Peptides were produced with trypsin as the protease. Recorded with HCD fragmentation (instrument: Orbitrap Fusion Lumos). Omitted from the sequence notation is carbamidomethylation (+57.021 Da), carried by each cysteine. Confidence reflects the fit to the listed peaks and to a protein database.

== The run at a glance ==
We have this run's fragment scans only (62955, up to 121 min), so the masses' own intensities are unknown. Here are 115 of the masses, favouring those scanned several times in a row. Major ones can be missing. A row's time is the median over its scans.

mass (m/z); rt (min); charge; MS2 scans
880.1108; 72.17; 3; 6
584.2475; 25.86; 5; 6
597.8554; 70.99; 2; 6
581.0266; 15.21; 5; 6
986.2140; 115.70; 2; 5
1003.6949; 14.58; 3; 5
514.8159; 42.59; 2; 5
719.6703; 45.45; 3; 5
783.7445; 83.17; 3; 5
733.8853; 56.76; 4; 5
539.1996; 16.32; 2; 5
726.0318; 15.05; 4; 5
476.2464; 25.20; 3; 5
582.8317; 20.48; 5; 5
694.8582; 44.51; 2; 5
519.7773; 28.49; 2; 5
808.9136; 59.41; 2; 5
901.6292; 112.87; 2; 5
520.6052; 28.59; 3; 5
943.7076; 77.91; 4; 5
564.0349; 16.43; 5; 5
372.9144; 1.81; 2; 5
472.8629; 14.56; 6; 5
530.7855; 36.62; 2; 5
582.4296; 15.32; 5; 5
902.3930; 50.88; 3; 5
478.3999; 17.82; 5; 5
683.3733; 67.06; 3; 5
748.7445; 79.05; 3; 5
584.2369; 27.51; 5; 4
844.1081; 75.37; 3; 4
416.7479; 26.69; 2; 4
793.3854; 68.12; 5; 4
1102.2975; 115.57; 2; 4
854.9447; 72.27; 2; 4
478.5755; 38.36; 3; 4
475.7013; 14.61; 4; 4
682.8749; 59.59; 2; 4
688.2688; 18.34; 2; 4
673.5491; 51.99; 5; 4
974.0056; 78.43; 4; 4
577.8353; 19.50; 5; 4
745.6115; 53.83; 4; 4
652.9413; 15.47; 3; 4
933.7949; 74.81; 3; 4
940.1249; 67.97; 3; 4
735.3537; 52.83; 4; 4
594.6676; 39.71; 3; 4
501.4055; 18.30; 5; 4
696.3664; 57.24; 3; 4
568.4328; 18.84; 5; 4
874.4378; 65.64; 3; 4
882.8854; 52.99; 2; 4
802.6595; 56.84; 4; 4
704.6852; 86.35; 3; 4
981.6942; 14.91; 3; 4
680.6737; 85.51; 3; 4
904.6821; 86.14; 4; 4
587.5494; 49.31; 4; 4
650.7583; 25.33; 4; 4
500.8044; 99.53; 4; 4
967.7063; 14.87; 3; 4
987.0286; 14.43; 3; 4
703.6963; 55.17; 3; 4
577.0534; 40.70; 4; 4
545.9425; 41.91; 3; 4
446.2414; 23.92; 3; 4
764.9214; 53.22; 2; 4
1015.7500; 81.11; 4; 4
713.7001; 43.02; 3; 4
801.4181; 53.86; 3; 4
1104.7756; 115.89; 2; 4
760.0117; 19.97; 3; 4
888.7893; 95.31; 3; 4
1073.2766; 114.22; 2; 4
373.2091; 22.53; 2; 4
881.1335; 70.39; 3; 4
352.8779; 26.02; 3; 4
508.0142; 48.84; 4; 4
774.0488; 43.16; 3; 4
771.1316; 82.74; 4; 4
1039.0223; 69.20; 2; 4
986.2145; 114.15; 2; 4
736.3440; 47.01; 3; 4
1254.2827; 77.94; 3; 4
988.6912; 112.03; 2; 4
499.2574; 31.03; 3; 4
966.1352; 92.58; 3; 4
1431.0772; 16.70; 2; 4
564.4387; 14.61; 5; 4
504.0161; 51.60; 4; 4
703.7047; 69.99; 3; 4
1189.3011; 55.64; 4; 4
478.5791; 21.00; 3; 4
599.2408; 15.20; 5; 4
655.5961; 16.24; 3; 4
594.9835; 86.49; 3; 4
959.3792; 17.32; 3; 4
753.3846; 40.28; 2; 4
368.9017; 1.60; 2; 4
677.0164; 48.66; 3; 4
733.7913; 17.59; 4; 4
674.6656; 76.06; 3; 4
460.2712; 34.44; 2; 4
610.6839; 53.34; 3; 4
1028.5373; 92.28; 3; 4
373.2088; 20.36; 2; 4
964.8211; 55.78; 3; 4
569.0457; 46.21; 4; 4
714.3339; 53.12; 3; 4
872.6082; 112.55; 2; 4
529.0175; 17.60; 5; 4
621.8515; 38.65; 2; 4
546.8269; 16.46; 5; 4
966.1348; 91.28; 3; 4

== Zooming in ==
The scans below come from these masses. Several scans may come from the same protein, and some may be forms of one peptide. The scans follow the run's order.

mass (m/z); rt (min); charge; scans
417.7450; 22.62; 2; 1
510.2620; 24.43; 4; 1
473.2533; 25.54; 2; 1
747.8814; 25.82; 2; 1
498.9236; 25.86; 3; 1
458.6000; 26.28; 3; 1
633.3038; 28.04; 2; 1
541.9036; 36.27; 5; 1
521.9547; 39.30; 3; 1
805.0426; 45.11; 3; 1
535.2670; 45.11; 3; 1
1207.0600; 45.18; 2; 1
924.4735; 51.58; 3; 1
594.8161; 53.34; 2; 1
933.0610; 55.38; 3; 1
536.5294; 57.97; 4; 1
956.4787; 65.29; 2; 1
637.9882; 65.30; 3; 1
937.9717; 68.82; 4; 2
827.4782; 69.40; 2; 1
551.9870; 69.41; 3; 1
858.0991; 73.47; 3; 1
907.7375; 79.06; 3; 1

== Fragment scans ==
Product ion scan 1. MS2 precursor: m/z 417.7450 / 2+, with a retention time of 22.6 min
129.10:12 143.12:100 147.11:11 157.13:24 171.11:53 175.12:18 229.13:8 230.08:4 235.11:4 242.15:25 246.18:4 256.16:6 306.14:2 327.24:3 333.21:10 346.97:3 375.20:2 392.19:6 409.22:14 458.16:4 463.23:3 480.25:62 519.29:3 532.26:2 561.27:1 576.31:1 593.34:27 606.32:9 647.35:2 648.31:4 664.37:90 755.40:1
Best match: AVAIAYAR
Probability: 0.98
Other contenders: none close
Annotation: {"a2": 143.12, "y6": 664.37, "y4": 480.25, "b2": 171.11, "y5": 593.34, "b3": 242.15, "y1": 175.12, "y3": 409.22, "y2-NH3": 229.13, "y3-NH3": 392.19, "int. AIA": 256.16, "int. AY": 235.11, "y4-NH3": 463.23, "y6-NH3": 647.35, "int. AYA": 306.14, "y5-NH3": 576.31}

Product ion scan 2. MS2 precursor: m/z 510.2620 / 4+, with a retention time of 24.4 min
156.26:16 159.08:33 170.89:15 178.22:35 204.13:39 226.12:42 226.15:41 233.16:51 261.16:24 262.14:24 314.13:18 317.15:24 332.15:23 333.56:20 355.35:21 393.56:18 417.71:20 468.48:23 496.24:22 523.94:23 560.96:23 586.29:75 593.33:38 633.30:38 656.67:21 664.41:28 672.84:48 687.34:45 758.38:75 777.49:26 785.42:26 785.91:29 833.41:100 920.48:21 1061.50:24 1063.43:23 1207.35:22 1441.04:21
Best match: ADGPQPKPTDVVTVHYEGK
Probability: 0.90
Other contenders: none close
Annotation: {"y7": 833.41, "y12^2": 672.84, "y2": 204.13, "y5": 633.30, "a2": 159.08, "y14^2 iso1": 785.91, "y14^2": 785.42, "y5^2": 317.15, "y14^3": 523.94, "y4": 496.24, "int. PTD": 314.13}

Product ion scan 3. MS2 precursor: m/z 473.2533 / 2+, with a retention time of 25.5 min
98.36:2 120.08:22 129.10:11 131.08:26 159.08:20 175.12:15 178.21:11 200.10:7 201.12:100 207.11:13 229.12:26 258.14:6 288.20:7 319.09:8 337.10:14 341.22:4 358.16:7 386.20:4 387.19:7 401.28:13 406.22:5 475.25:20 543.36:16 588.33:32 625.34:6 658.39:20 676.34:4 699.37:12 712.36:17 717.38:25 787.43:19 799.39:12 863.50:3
Best match: SAEDAALLR
Probability: 0.99
Other contenders: none close
Annotation: {"a2": 131.08, "y6": 658.39, "b2": 159.08, "y7": 787.43, "y5": 543.36, "y1": 175.12, "y3": 401.28, "y2": 288.20}
Likely co-fragmented peptide: DLELAQEK (2+), giving b2 229.12, b3 358.16, y4 475.25, y5 588.33, y6 717.38

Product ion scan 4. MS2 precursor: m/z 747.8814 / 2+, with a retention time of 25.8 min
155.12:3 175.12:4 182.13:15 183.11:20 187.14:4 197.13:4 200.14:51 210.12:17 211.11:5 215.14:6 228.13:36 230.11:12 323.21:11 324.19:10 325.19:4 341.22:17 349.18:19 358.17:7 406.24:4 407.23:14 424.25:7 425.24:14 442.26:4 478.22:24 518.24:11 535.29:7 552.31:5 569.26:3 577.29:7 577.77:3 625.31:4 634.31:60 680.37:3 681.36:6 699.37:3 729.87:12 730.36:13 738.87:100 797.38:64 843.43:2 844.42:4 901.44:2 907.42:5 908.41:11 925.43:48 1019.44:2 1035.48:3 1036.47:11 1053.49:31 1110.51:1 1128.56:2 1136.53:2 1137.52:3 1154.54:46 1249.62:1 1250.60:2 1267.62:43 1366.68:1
Best match: QVLTQQYGVESSR
Probability: 0.99
Other contenders: none close
Annotation: {"precursor-H2O^2": 738.87, "y7": 797.38, "y6": 634.31, "a2": 200.14, "y8": 925.43, "y10": 1154.54, "y11": 1267.62, "b2": 228.13, "y9": 1053.49, "y4": 478.22, "y3": 349.18, "b2-H2O": 210.12, "b3": 341.22, "b4-NH3": 425.24, "int. TQ": 230.11, "b3-H2O": 323.21, "y9-NH3": 1036.47, "y8-NH3": 908.41, "y9-H2O^2": 518.24, "b3-NH3": 324.19, "y5": 577.29, "int. TQQ": 358.17, "b4-H2O": 424.25, "int. LT": 215.14, "b6-NH3": 681.36, "y8-H2O": 907.42, "b2-NH3": 211.11, "b5-H2O": 552.31, "b4": 442.26, "int. LT-CO": 187.14, "y11-H2O^2": 625.31, "int. LT-H2O": 197.13, "y1": 175.12, "b7-NH3": 844.42, "b6-H2O": 680.37, "y10^2": 577.77, "y10-NH3^2": 569.26, "y10-NH3": 1137.52, "y9-H2O": 1035.48, "y11-NH3": 1250.60, "b7-H2O": 843.43, "b10-H2O": 1128.56, "y10-H2O": 1136.53, "b8-NH3": 901.44, "y11-H2O": 1249.62, "y12": 1366.68}

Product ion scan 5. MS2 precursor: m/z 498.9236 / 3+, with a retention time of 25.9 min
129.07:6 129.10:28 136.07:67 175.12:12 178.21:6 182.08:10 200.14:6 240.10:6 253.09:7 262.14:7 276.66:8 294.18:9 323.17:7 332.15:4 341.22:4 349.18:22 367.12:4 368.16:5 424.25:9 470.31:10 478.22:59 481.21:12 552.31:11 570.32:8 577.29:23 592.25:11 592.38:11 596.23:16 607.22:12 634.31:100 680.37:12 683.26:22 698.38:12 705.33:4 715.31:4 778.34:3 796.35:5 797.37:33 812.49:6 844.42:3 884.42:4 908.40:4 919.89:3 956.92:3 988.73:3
The same neutral mass as scan 4, in a different charge state and at about the same time. The peaks in common include that scan's b3, y1, y3, y4, y5, y6 and y7.
Best match: QVLTQQYGVESSR
Probability: 0.99
Other contenders: none close
Annotation: {"y6": 634.31, "imm. Y": 136.07, "y4": 478.22, "y7": 797.37, "y5": 577.29, "y3": 349.18, "y1": 175.12, "b6-H2O": 680.37, "b6": 698.38, "b5-H2O": 552.31, "b4-H2O": 424.25, "b5": 570.32, "a2": 200.14, "b3": 341.22, "y3-NH3": 332.15, "y8-NH3": 908.40, "b7-NH3": 844.42}

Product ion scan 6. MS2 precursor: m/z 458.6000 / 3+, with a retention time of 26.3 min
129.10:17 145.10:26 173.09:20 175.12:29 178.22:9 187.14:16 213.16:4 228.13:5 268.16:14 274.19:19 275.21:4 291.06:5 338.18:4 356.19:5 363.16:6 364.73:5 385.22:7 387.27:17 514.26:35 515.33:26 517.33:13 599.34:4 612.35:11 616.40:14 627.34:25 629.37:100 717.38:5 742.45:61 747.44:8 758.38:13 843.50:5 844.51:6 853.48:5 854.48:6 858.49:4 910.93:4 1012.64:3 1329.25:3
Best match: RVEELMVELKK
Probability: 0.99
Other contenders: none close
Annotation: {"b4": 514.26, "b5": 627.34, "y1-H2O": 129.10, "y5": 616.40, "y4": 517.33, "b6": 758.38, "y6": 747.44, "b3": 385.22, "y7-NH3": 843.50, "y2": 275.21}

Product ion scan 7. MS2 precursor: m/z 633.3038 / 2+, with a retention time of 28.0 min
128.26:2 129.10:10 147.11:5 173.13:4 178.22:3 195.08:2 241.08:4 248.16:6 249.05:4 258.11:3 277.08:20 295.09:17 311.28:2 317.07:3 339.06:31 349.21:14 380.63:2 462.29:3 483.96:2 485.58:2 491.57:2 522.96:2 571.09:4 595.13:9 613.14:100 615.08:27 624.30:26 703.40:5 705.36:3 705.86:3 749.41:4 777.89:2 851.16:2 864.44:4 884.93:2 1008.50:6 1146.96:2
Best match: QEGSDTWITTK
Probability: 0.99
Other contenders: none close
Annotation: {"precursor-H2O^2": 624.30, "y3": 349.21, "y1-H2O": 129.10, "y2": 248.16, "y9": 1008.50, "y1": 147.11, "y6": 749.41, "y7": 864.44, "b2-NH3": 241.08, "b2": 258.11, "y4": 462.29}

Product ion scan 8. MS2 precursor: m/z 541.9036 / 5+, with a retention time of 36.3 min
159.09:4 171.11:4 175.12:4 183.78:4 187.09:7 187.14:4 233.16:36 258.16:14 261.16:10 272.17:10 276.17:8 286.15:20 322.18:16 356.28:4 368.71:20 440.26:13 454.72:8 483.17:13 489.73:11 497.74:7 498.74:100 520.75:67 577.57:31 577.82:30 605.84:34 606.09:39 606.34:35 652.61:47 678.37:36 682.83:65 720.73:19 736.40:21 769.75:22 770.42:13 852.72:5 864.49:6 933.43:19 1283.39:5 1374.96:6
Best match: VWIFKGEVIGGRQEELKPQAPAPR
Probability: 0.90
Other contenders: none close
Annotation: {"y21^3": 769.75, "y7": 736.40, "y7^2": 368.71, "b2": 286.15, "y20^3": 720.73, "a2": 258.16, "y4": 440.26, "y2": 272.17, "y1": 175.12, "imm. W": 159.09}

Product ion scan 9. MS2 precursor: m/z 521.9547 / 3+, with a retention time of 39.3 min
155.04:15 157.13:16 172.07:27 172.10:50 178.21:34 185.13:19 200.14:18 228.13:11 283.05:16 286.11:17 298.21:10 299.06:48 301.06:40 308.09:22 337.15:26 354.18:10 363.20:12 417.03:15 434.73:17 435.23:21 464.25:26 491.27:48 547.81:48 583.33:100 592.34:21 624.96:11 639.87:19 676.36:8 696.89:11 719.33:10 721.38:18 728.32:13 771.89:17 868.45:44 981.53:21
Best match: GNNIALIFEKTSTR
Probability: 0.99
Other contenders: none close
Annotation: {"y8^2": 491.27, "y9^2": 547.81, "y7": 868.45, "b2": 172.07, "y4": 464.25, "y8": 981.53, "y5": 592.34, "y11^2": 639.87, "int. IA": 185.13, "int. NI-CO": 200.14, "y6": 721.38, "b3": 286.11, "y7^2": 434.73, "int. IA-CO": 157.13, "b2-NH3": 155.04, "y3": 363.20, "y12^2": 696.89, "int. NI": 228.13, "int. IAL": 298.21}

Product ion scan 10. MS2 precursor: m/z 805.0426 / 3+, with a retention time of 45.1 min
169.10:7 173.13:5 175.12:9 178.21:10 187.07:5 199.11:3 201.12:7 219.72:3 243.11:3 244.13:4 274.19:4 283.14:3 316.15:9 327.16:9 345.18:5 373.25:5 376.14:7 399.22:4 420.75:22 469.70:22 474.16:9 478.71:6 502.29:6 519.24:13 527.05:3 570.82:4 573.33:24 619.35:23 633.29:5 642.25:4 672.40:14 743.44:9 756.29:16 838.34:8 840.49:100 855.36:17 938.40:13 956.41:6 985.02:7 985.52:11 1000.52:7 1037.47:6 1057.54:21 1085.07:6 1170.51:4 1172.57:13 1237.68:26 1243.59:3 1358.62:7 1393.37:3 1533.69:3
Best match: CPDTPANVTVDADGCPAVAEVVR
Probability: 0.99
Other contenders: none close
Annotation: {"y8": 840.49, "y5": 573.33, "y8^2": 420.75, "y10": 1057.54, "b8": 855.36, "b7": 756.29, "y6": 672.40, "y11": 1172.57, "b9-H2O": 938.40, "b4": 474.16, "y7": 743.44, "y1": 175.12, "int. TVD": 316.15, "b8-NH3": 838.34, "int. PA": 169.10, "y13": 1358.62, "int. VT": 201.12, "y9": 1000.52, "b10-H2O": 1037.47, "y4": 502.29, "b9": 956.41, "int. VT-CO": 173.13, "int. DA": 187.07, "y3": 373.25, "b6": 642.25, "y2": 274.19, "int. VAEV": 399.22, "b11": 1170.51, "int. PAN": 283.14, "y12": 1243.59, "int. TP": 199.11}

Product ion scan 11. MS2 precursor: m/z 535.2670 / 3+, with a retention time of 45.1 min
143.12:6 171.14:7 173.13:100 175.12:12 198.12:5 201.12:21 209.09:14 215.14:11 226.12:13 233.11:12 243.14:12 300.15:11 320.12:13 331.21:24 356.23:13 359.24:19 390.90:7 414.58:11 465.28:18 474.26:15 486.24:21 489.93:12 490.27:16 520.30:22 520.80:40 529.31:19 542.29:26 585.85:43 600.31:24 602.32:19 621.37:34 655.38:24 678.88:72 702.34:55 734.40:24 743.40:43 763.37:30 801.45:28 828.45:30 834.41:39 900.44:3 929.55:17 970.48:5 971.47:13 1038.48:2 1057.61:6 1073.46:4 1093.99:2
Best match: SLFGDLHAYGPDGVR
Probability: 0.99
Other contenders: none close
Annotation: {"a2": 173.13, "y13^2": 702.34, "y8": 834.41, "y7": 763.37, "y3": 331.21, "y6": 600.31, "y9^2": 486.24, "b2": 201.12, "y9": 971.47, "int. FGD": 320.12, "y1": 175.12}

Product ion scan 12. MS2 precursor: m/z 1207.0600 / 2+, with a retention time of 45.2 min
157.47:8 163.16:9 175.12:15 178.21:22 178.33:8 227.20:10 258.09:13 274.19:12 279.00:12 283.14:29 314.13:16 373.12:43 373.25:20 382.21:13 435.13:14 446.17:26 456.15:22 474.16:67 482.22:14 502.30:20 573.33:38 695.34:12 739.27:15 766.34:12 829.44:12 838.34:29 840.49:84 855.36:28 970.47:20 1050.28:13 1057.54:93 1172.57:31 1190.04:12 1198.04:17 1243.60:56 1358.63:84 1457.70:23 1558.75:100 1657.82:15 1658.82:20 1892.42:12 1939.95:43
Same neutral mass as scan 10, in a different charge state and at about the same time. The peaks in common include scan 10's y3, y4, y5, y8, y10, y11, y12 and y13.
Best match: CPDTPANVTVDADGCPAVAEVVR
Probability: 0.99
Other contenders: none close
Annotation: {"y15": 1558.75, "y10": 1057.54, "y13": 1358.63, "y8": 840.49, "b4": 474.16, "y12": 1243.60, "b3": 373.12, "y19": 1939.95, "y5": 573.33, "y11": 1172.57, "int. PAN": 283.14, "b8-NH3": 838.34, "b8": 855.36, "a4": 446.17, "y14": 1457.70, "b4-H2O": 456.15, "y19^2": 970.47, "y3": 373.25, "y16 iso1": 1658.82, "y4": 502.30, "precursor-H2O^2": 1198.04, "int. PDT": 314.13, "y16": 1657.82, "y1": 175.12, "b7-NH3": 739.27, "int. PDTPA": 482.22, "int. PANV": 382.21, "b2": 258.09, "y2": 274.19}

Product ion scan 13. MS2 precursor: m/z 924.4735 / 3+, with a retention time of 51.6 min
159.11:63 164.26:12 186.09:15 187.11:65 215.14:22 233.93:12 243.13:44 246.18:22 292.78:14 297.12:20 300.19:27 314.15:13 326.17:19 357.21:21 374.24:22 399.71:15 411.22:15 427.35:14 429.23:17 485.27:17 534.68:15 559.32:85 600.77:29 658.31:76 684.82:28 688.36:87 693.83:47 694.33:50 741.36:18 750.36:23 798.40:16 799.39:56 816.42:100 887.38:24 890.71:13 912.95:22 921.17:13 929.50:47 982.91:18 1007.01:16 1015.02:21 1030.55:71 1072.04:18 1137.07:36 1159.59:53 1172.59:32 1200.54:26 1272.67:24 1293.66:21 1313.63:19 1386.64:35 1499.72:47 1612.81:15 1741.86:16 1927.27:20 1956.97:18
Best match: SVLEAENSAEREALLETLQEGQQVK
Probability: 0.99
Other contenders: none close
Annotation: {"y7": 816.42, "y6": 688.36, "y5": 559.32, "b12^2": 658.31, "y9": 1030.55, "b2": 187.11, "a2": 159.11, "y7-NH3": 799.39, "y10": 1159.59, "b13^2 iso1": 694.33, "b14": 1499.72, "y8": 929.50, "b13^2": 693.83, "int. LE": 243.13, "b13": 1386.64, "b13-H2O^2": 684.82, "b3": 300.19, "y11": 1272.67, "b14^2": 750.36, "b17-H2O^2": 912.95, "y2": 246.18, "int. TL": 215.14, "y3": 374.24, "y18^2": 1015.02, "y3-NH3": 357.21, "y19^2": 1072.04, "b14-H2O^2": 741.36, "b4": 429.23, "y4-NH3": 485.27, "y7-H2O": 798.40, "b16": 1741.86, "b4-H2O": 411.22, "b15": 1612.81, "y7-H2O^2": 399.71, "int. GQ": 186.09, "int. GQQ": 314.15}

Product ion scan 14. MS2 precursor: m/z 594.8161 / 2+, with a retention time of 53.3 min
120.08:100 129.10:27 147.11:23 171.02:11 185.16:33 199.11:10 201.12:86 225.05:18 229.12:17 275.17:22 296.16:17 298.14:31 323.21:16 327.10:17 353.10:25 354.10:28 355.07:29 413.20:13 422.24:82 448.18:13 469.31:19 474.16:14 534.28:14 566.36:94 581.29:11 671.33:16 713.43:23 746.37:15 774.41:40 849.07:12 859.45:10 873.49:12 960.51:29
Best match: DISVWDAAIAK
Probability: 0.90
Other contenders: none close
Annotation: {"a2": 201.12, "y7": 774.41, "b3-H2O": 298.14, "y9": 960.51, "y1-H2O": 129.10, "y1": 147.11, "b2": 229.12}

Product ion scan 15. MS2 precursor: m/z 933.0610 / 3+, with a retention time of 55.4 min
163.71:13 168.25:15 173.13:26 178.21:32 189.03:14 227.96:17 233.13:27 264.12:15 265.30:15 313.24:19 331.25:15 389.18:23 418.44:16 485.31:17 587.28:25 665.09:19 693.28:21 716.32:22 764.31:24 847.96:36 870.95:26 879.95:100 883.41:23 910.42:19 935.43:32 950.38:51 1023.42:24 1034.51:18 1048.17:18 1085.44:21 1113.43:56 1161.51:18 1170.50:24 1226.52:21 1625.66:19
Best match: RFDCGGAEGYIDATNFCFENYYK
Probability: 0.90
Other contenders: none close
Annotation: {"b10": 1113.43, "b9": 950.38, "y4": 587.28, "b7": 764.31, "y8": 1170.50, "y7": 1023.42, "y5": 716.32, "b11": 1226.52, "a10": 1085.44, "b6": 693.28}

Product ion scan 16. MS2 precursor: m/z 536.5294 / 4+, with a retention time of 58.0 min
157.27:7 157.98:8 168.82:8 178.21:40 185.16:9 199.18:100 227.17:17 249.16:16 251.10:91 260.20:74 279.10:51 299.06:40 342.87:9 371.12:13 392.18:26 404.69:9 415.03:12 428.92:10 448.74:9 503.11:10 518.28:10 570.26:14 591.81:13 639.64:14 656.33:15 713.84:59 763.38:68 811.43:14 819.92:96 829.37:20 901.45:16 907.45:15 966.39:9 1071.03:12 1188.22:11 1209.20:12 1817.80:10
Best match: LIDYLVDEFKKESGMDLK
Probability: 0.99
Other contenders: none close
Annotation: {"a2": 199.18, "y14^2": 819.92, "int. DY-CO": 251.10, "y2": 260.20, "y13^2": 763.38, "y12^2": 713.84, "int. DY": 279.10, "int. IDY": 392.18, "b2": 227.17, "y15^2": 901.45, "y8": 907.45, "y11^2": 656.33, "y16^3": 639.64, "y10^2": 591.81, "y9^2": 518.28}

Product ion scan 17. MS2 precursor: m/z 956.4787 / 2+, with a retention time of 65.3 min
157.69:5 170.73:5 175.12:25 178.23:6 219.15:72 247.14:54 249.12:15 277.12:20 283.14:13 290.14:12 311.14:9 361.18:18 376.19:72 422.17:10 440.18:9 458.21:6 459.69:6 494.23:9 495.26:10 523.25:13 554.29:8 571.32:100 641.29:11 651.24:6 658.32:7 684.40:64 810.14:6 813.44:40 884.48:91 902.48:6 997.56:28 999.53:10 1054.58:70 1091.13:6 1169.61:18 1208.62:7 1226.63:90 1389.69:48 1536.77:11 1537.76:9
Best match: FVEFYGDGLAELPLADR
Probability: 0.99
Other contenders: none close
Annotation: {"y5": 571.32, "y8": 884.48, "y12": 1226.63, "a2": 219.15, "b3": 376.19, "y10": 1054.58, "y6": 684.40, "b2": 247.14, "y13": 1389.69, "y7": 813.44, "y9": 997.56, "y1": 175.12, "int. EF": 277.12, "y3": 361.18, "y11": 1169.61, "int. EF-CO": 249.12, "b4": 523.25, "int. FY-CO": 283.14, "y2": 290.14, "y14": 1536.77, "a4": 495.26, "int. EFY-H2O": 422.17, "int. FY": 311.14, "int. EFY": 440.18, "y5-NH3": 554.29, "y12-H2O": 1208.62}

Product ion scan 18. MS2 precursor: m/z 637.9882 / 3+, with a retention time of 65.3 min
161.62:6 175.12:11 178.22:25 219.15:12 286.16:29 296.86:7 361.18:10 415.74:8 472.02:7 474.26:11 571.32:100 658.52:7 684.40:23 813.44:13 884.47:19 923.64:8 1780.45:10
The same neutral mass as scan 17, in a different charge state and at about the same time. The peaks in common include that scan's y1, y3, y5, y6, y7 and y8.
Best match: FVEFYGDGLAELPLADR
Probability: 0.90
Other contenders: none close
Annotation: {"y5": 571.32, "y5^2": 286.16, "y6": 684.40, "y8": 884.47, "y7": 813.44, "a2": 219.15, "y4": 474.26, "y1": 175.12, "y3": 361.18}

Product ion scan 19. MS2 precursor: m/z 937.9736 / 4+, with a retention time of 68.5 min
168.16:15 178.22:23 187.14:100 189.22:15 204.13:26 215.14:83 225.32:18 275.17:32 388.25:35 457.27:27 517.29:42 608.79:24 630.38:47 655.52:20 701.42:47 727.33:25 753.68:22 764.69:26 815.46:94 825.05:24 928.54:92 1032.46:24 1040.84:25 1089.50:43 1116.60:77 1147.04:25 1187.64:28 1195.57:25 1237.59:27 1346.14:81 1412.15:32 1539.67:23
Best match: TLIEQCDIPVFHDDQHGTAIVTAAGMINALEIAGK
Probability: 0.90
Other contenders: none close
Annotation: {"a2": 187.14, "y8": 815.46, "y9": 928.54, "b2": 215.14, "y11": 1116.60, "y6": 630.38, "y7": 701.42, "b19^2": 1089.50, "y5": 517.29, "y4": 388.25, "y3": 275.17, "y12": 1187.64, "b4": 457.27, "y2": 204.13, "b6-H2O": 727.33, "b21^2": 1195.57}

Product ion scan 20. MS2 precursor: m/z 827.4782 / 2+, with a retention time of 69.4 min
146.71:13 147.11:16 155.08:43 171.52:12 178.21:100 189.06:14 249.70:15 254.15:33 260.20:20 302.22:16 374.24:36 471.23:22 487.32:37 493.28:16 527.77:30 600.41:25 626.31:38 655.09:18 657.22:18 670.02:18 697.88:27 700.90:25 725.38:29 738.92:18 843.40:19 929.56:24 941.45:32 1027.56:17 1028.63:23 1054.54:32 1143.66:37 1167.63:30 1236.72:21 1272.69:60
Best match: HAMGAGVGLFLGLIGLK
Probability: 0.80
Other contenders: HAMGAGVGLFLLGIGLK, probability 0.10
Annotation, taking the likeliest candidate: {"y9^2": 487.32, "int. LFL": 374.24, "b11": 1054.54, "b10": 941.45, "b11^2": 527.77, "b15^2": 697.88, "y6": 600.41, "b10^2": 471.23, "y2": 260.20, "y1": 147.11}

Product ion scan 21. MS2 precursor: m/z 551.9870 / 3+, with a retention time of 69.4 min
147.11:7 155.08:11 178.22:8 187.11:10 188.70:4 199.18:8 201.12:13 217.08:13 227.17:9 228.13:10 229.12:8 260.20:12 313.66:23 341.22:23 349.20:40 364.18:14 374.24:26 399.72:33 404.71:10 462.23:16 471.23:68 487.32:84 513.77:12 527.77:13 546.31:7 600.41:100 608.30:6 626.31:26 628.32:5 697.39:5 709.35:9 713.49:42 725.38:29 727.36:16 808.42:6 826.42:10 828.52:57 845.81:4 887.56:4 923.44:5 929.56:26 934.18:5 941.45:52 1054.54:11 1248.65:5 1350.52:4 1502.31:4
Best match: HAMGAGVGLFLGLIGLK
Probability: 0.85
Other contenders: HAMGAGVGLFLLGIGLK, probability 0.05
Annotation, taking the likeliest candidate: {"y6": 600.41, "y9^2": 487.32, "b10^2": 471.23, "b10": 941.45, "y7": 713.49, "int. LFL": 374.24, "int. GLIG": 341.22, "b10-H2O^2": 462.23, "b11^2": 527.77, "y2": 260.20, "b11": 1054.54, "int. AGV": 228.13, "int. LI": 227.17, "int. LI-CO": 199.18, "precursor-NH3^3": 546.31, "y1": 147.11, "b10-H2O": 923.44}

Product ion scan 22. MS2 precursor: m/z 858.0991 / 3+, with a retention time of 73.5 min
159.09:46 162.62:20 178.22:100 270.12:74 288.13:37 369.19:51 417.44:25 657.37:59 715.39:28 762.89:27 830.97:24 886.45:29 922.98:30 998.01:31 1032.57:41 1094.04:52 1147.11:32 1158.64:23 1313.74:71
Best match: WTVVDEADLDDPAIETWLDKIK
Probability: 0.60
Other contenders: something else, probability 0.40
Annotation: {"b2-H2O": 270.12, "y11": 1313.74, "y11^2": 657.37, "b3-H2O": 369.19, "imm. W": 159.09, "y8": 1032.57, "b2": 288.13, "y15^2": 886.45}

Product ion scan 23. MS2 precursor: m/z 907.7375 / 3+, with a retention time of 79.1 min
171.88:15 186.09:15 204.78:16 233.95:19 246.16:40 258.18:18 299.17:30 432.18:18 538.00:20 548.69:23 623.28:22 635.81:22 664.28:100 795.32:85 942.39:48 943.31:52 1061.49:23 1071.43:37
Best match: GQLLNDEQYFEALEEFGDDFDAR
Probability: 0.90
Other contenders: none close
Annotation: {"y7": 795.32, "y8": 942.39, "y2": 246.16, "y9": 1071.43, "b3": 299.17, "b9": 1061.49, "y5": 623.28, "b2": 186.09}

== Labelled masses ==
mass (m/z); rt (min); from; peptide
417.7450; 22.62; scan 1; AVAIAYAR
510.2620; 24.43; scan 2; ADGPQPKPTDVVTVHYEGK
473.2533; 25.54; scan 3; SAEDAALLR
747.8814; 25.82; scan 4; QVLTQQYGVESSR
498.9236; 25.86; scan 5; QVLTQQYGVESSR
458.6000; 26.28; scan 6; RVEELMVELKK
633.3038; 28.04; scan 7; QEGSDTWITTK
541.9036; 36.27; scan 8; VWIFKGEVIGGRQEELKPQAPAPR
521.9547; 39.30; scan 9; GNNIALIFEKTSTR
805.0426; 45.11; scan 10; CPDTPANVTVDADGCPAVAEVVR
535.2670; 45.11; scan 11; SLFGDLHAYGPDGVR
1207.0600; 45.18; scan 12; CPDTPANVTVDADGCPAVAEVVR
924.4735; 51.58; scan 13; SVLEAENSAEREALLETLQEGQQVK
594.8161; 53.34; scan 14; DISVWDAAIAK
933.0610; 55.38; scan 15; RFDCGGAEGYIDATNFCFENYYK
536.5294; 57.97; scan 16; LIDYLVDEFKKESGMDLK
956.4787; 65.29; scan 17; FVEFYGDGLAELPLADR
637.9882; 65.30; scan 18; FVEFYGDGLAELPLADR
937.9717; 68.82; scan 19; TLIEQCDIPVFHDDQHGTAIVTAAGMINALEIAGK
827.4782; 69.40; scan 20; HAMGAGVGLFLGLIGLK (uncertain)
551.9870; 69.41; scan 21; HAMGAGVGLFLGLIGLK
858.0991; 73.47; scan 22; WTVVDEADLDDPAIETWLDKIK (uncertain)
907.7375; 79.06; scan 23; GQLLNDEQYFEALEEFGDDFDAR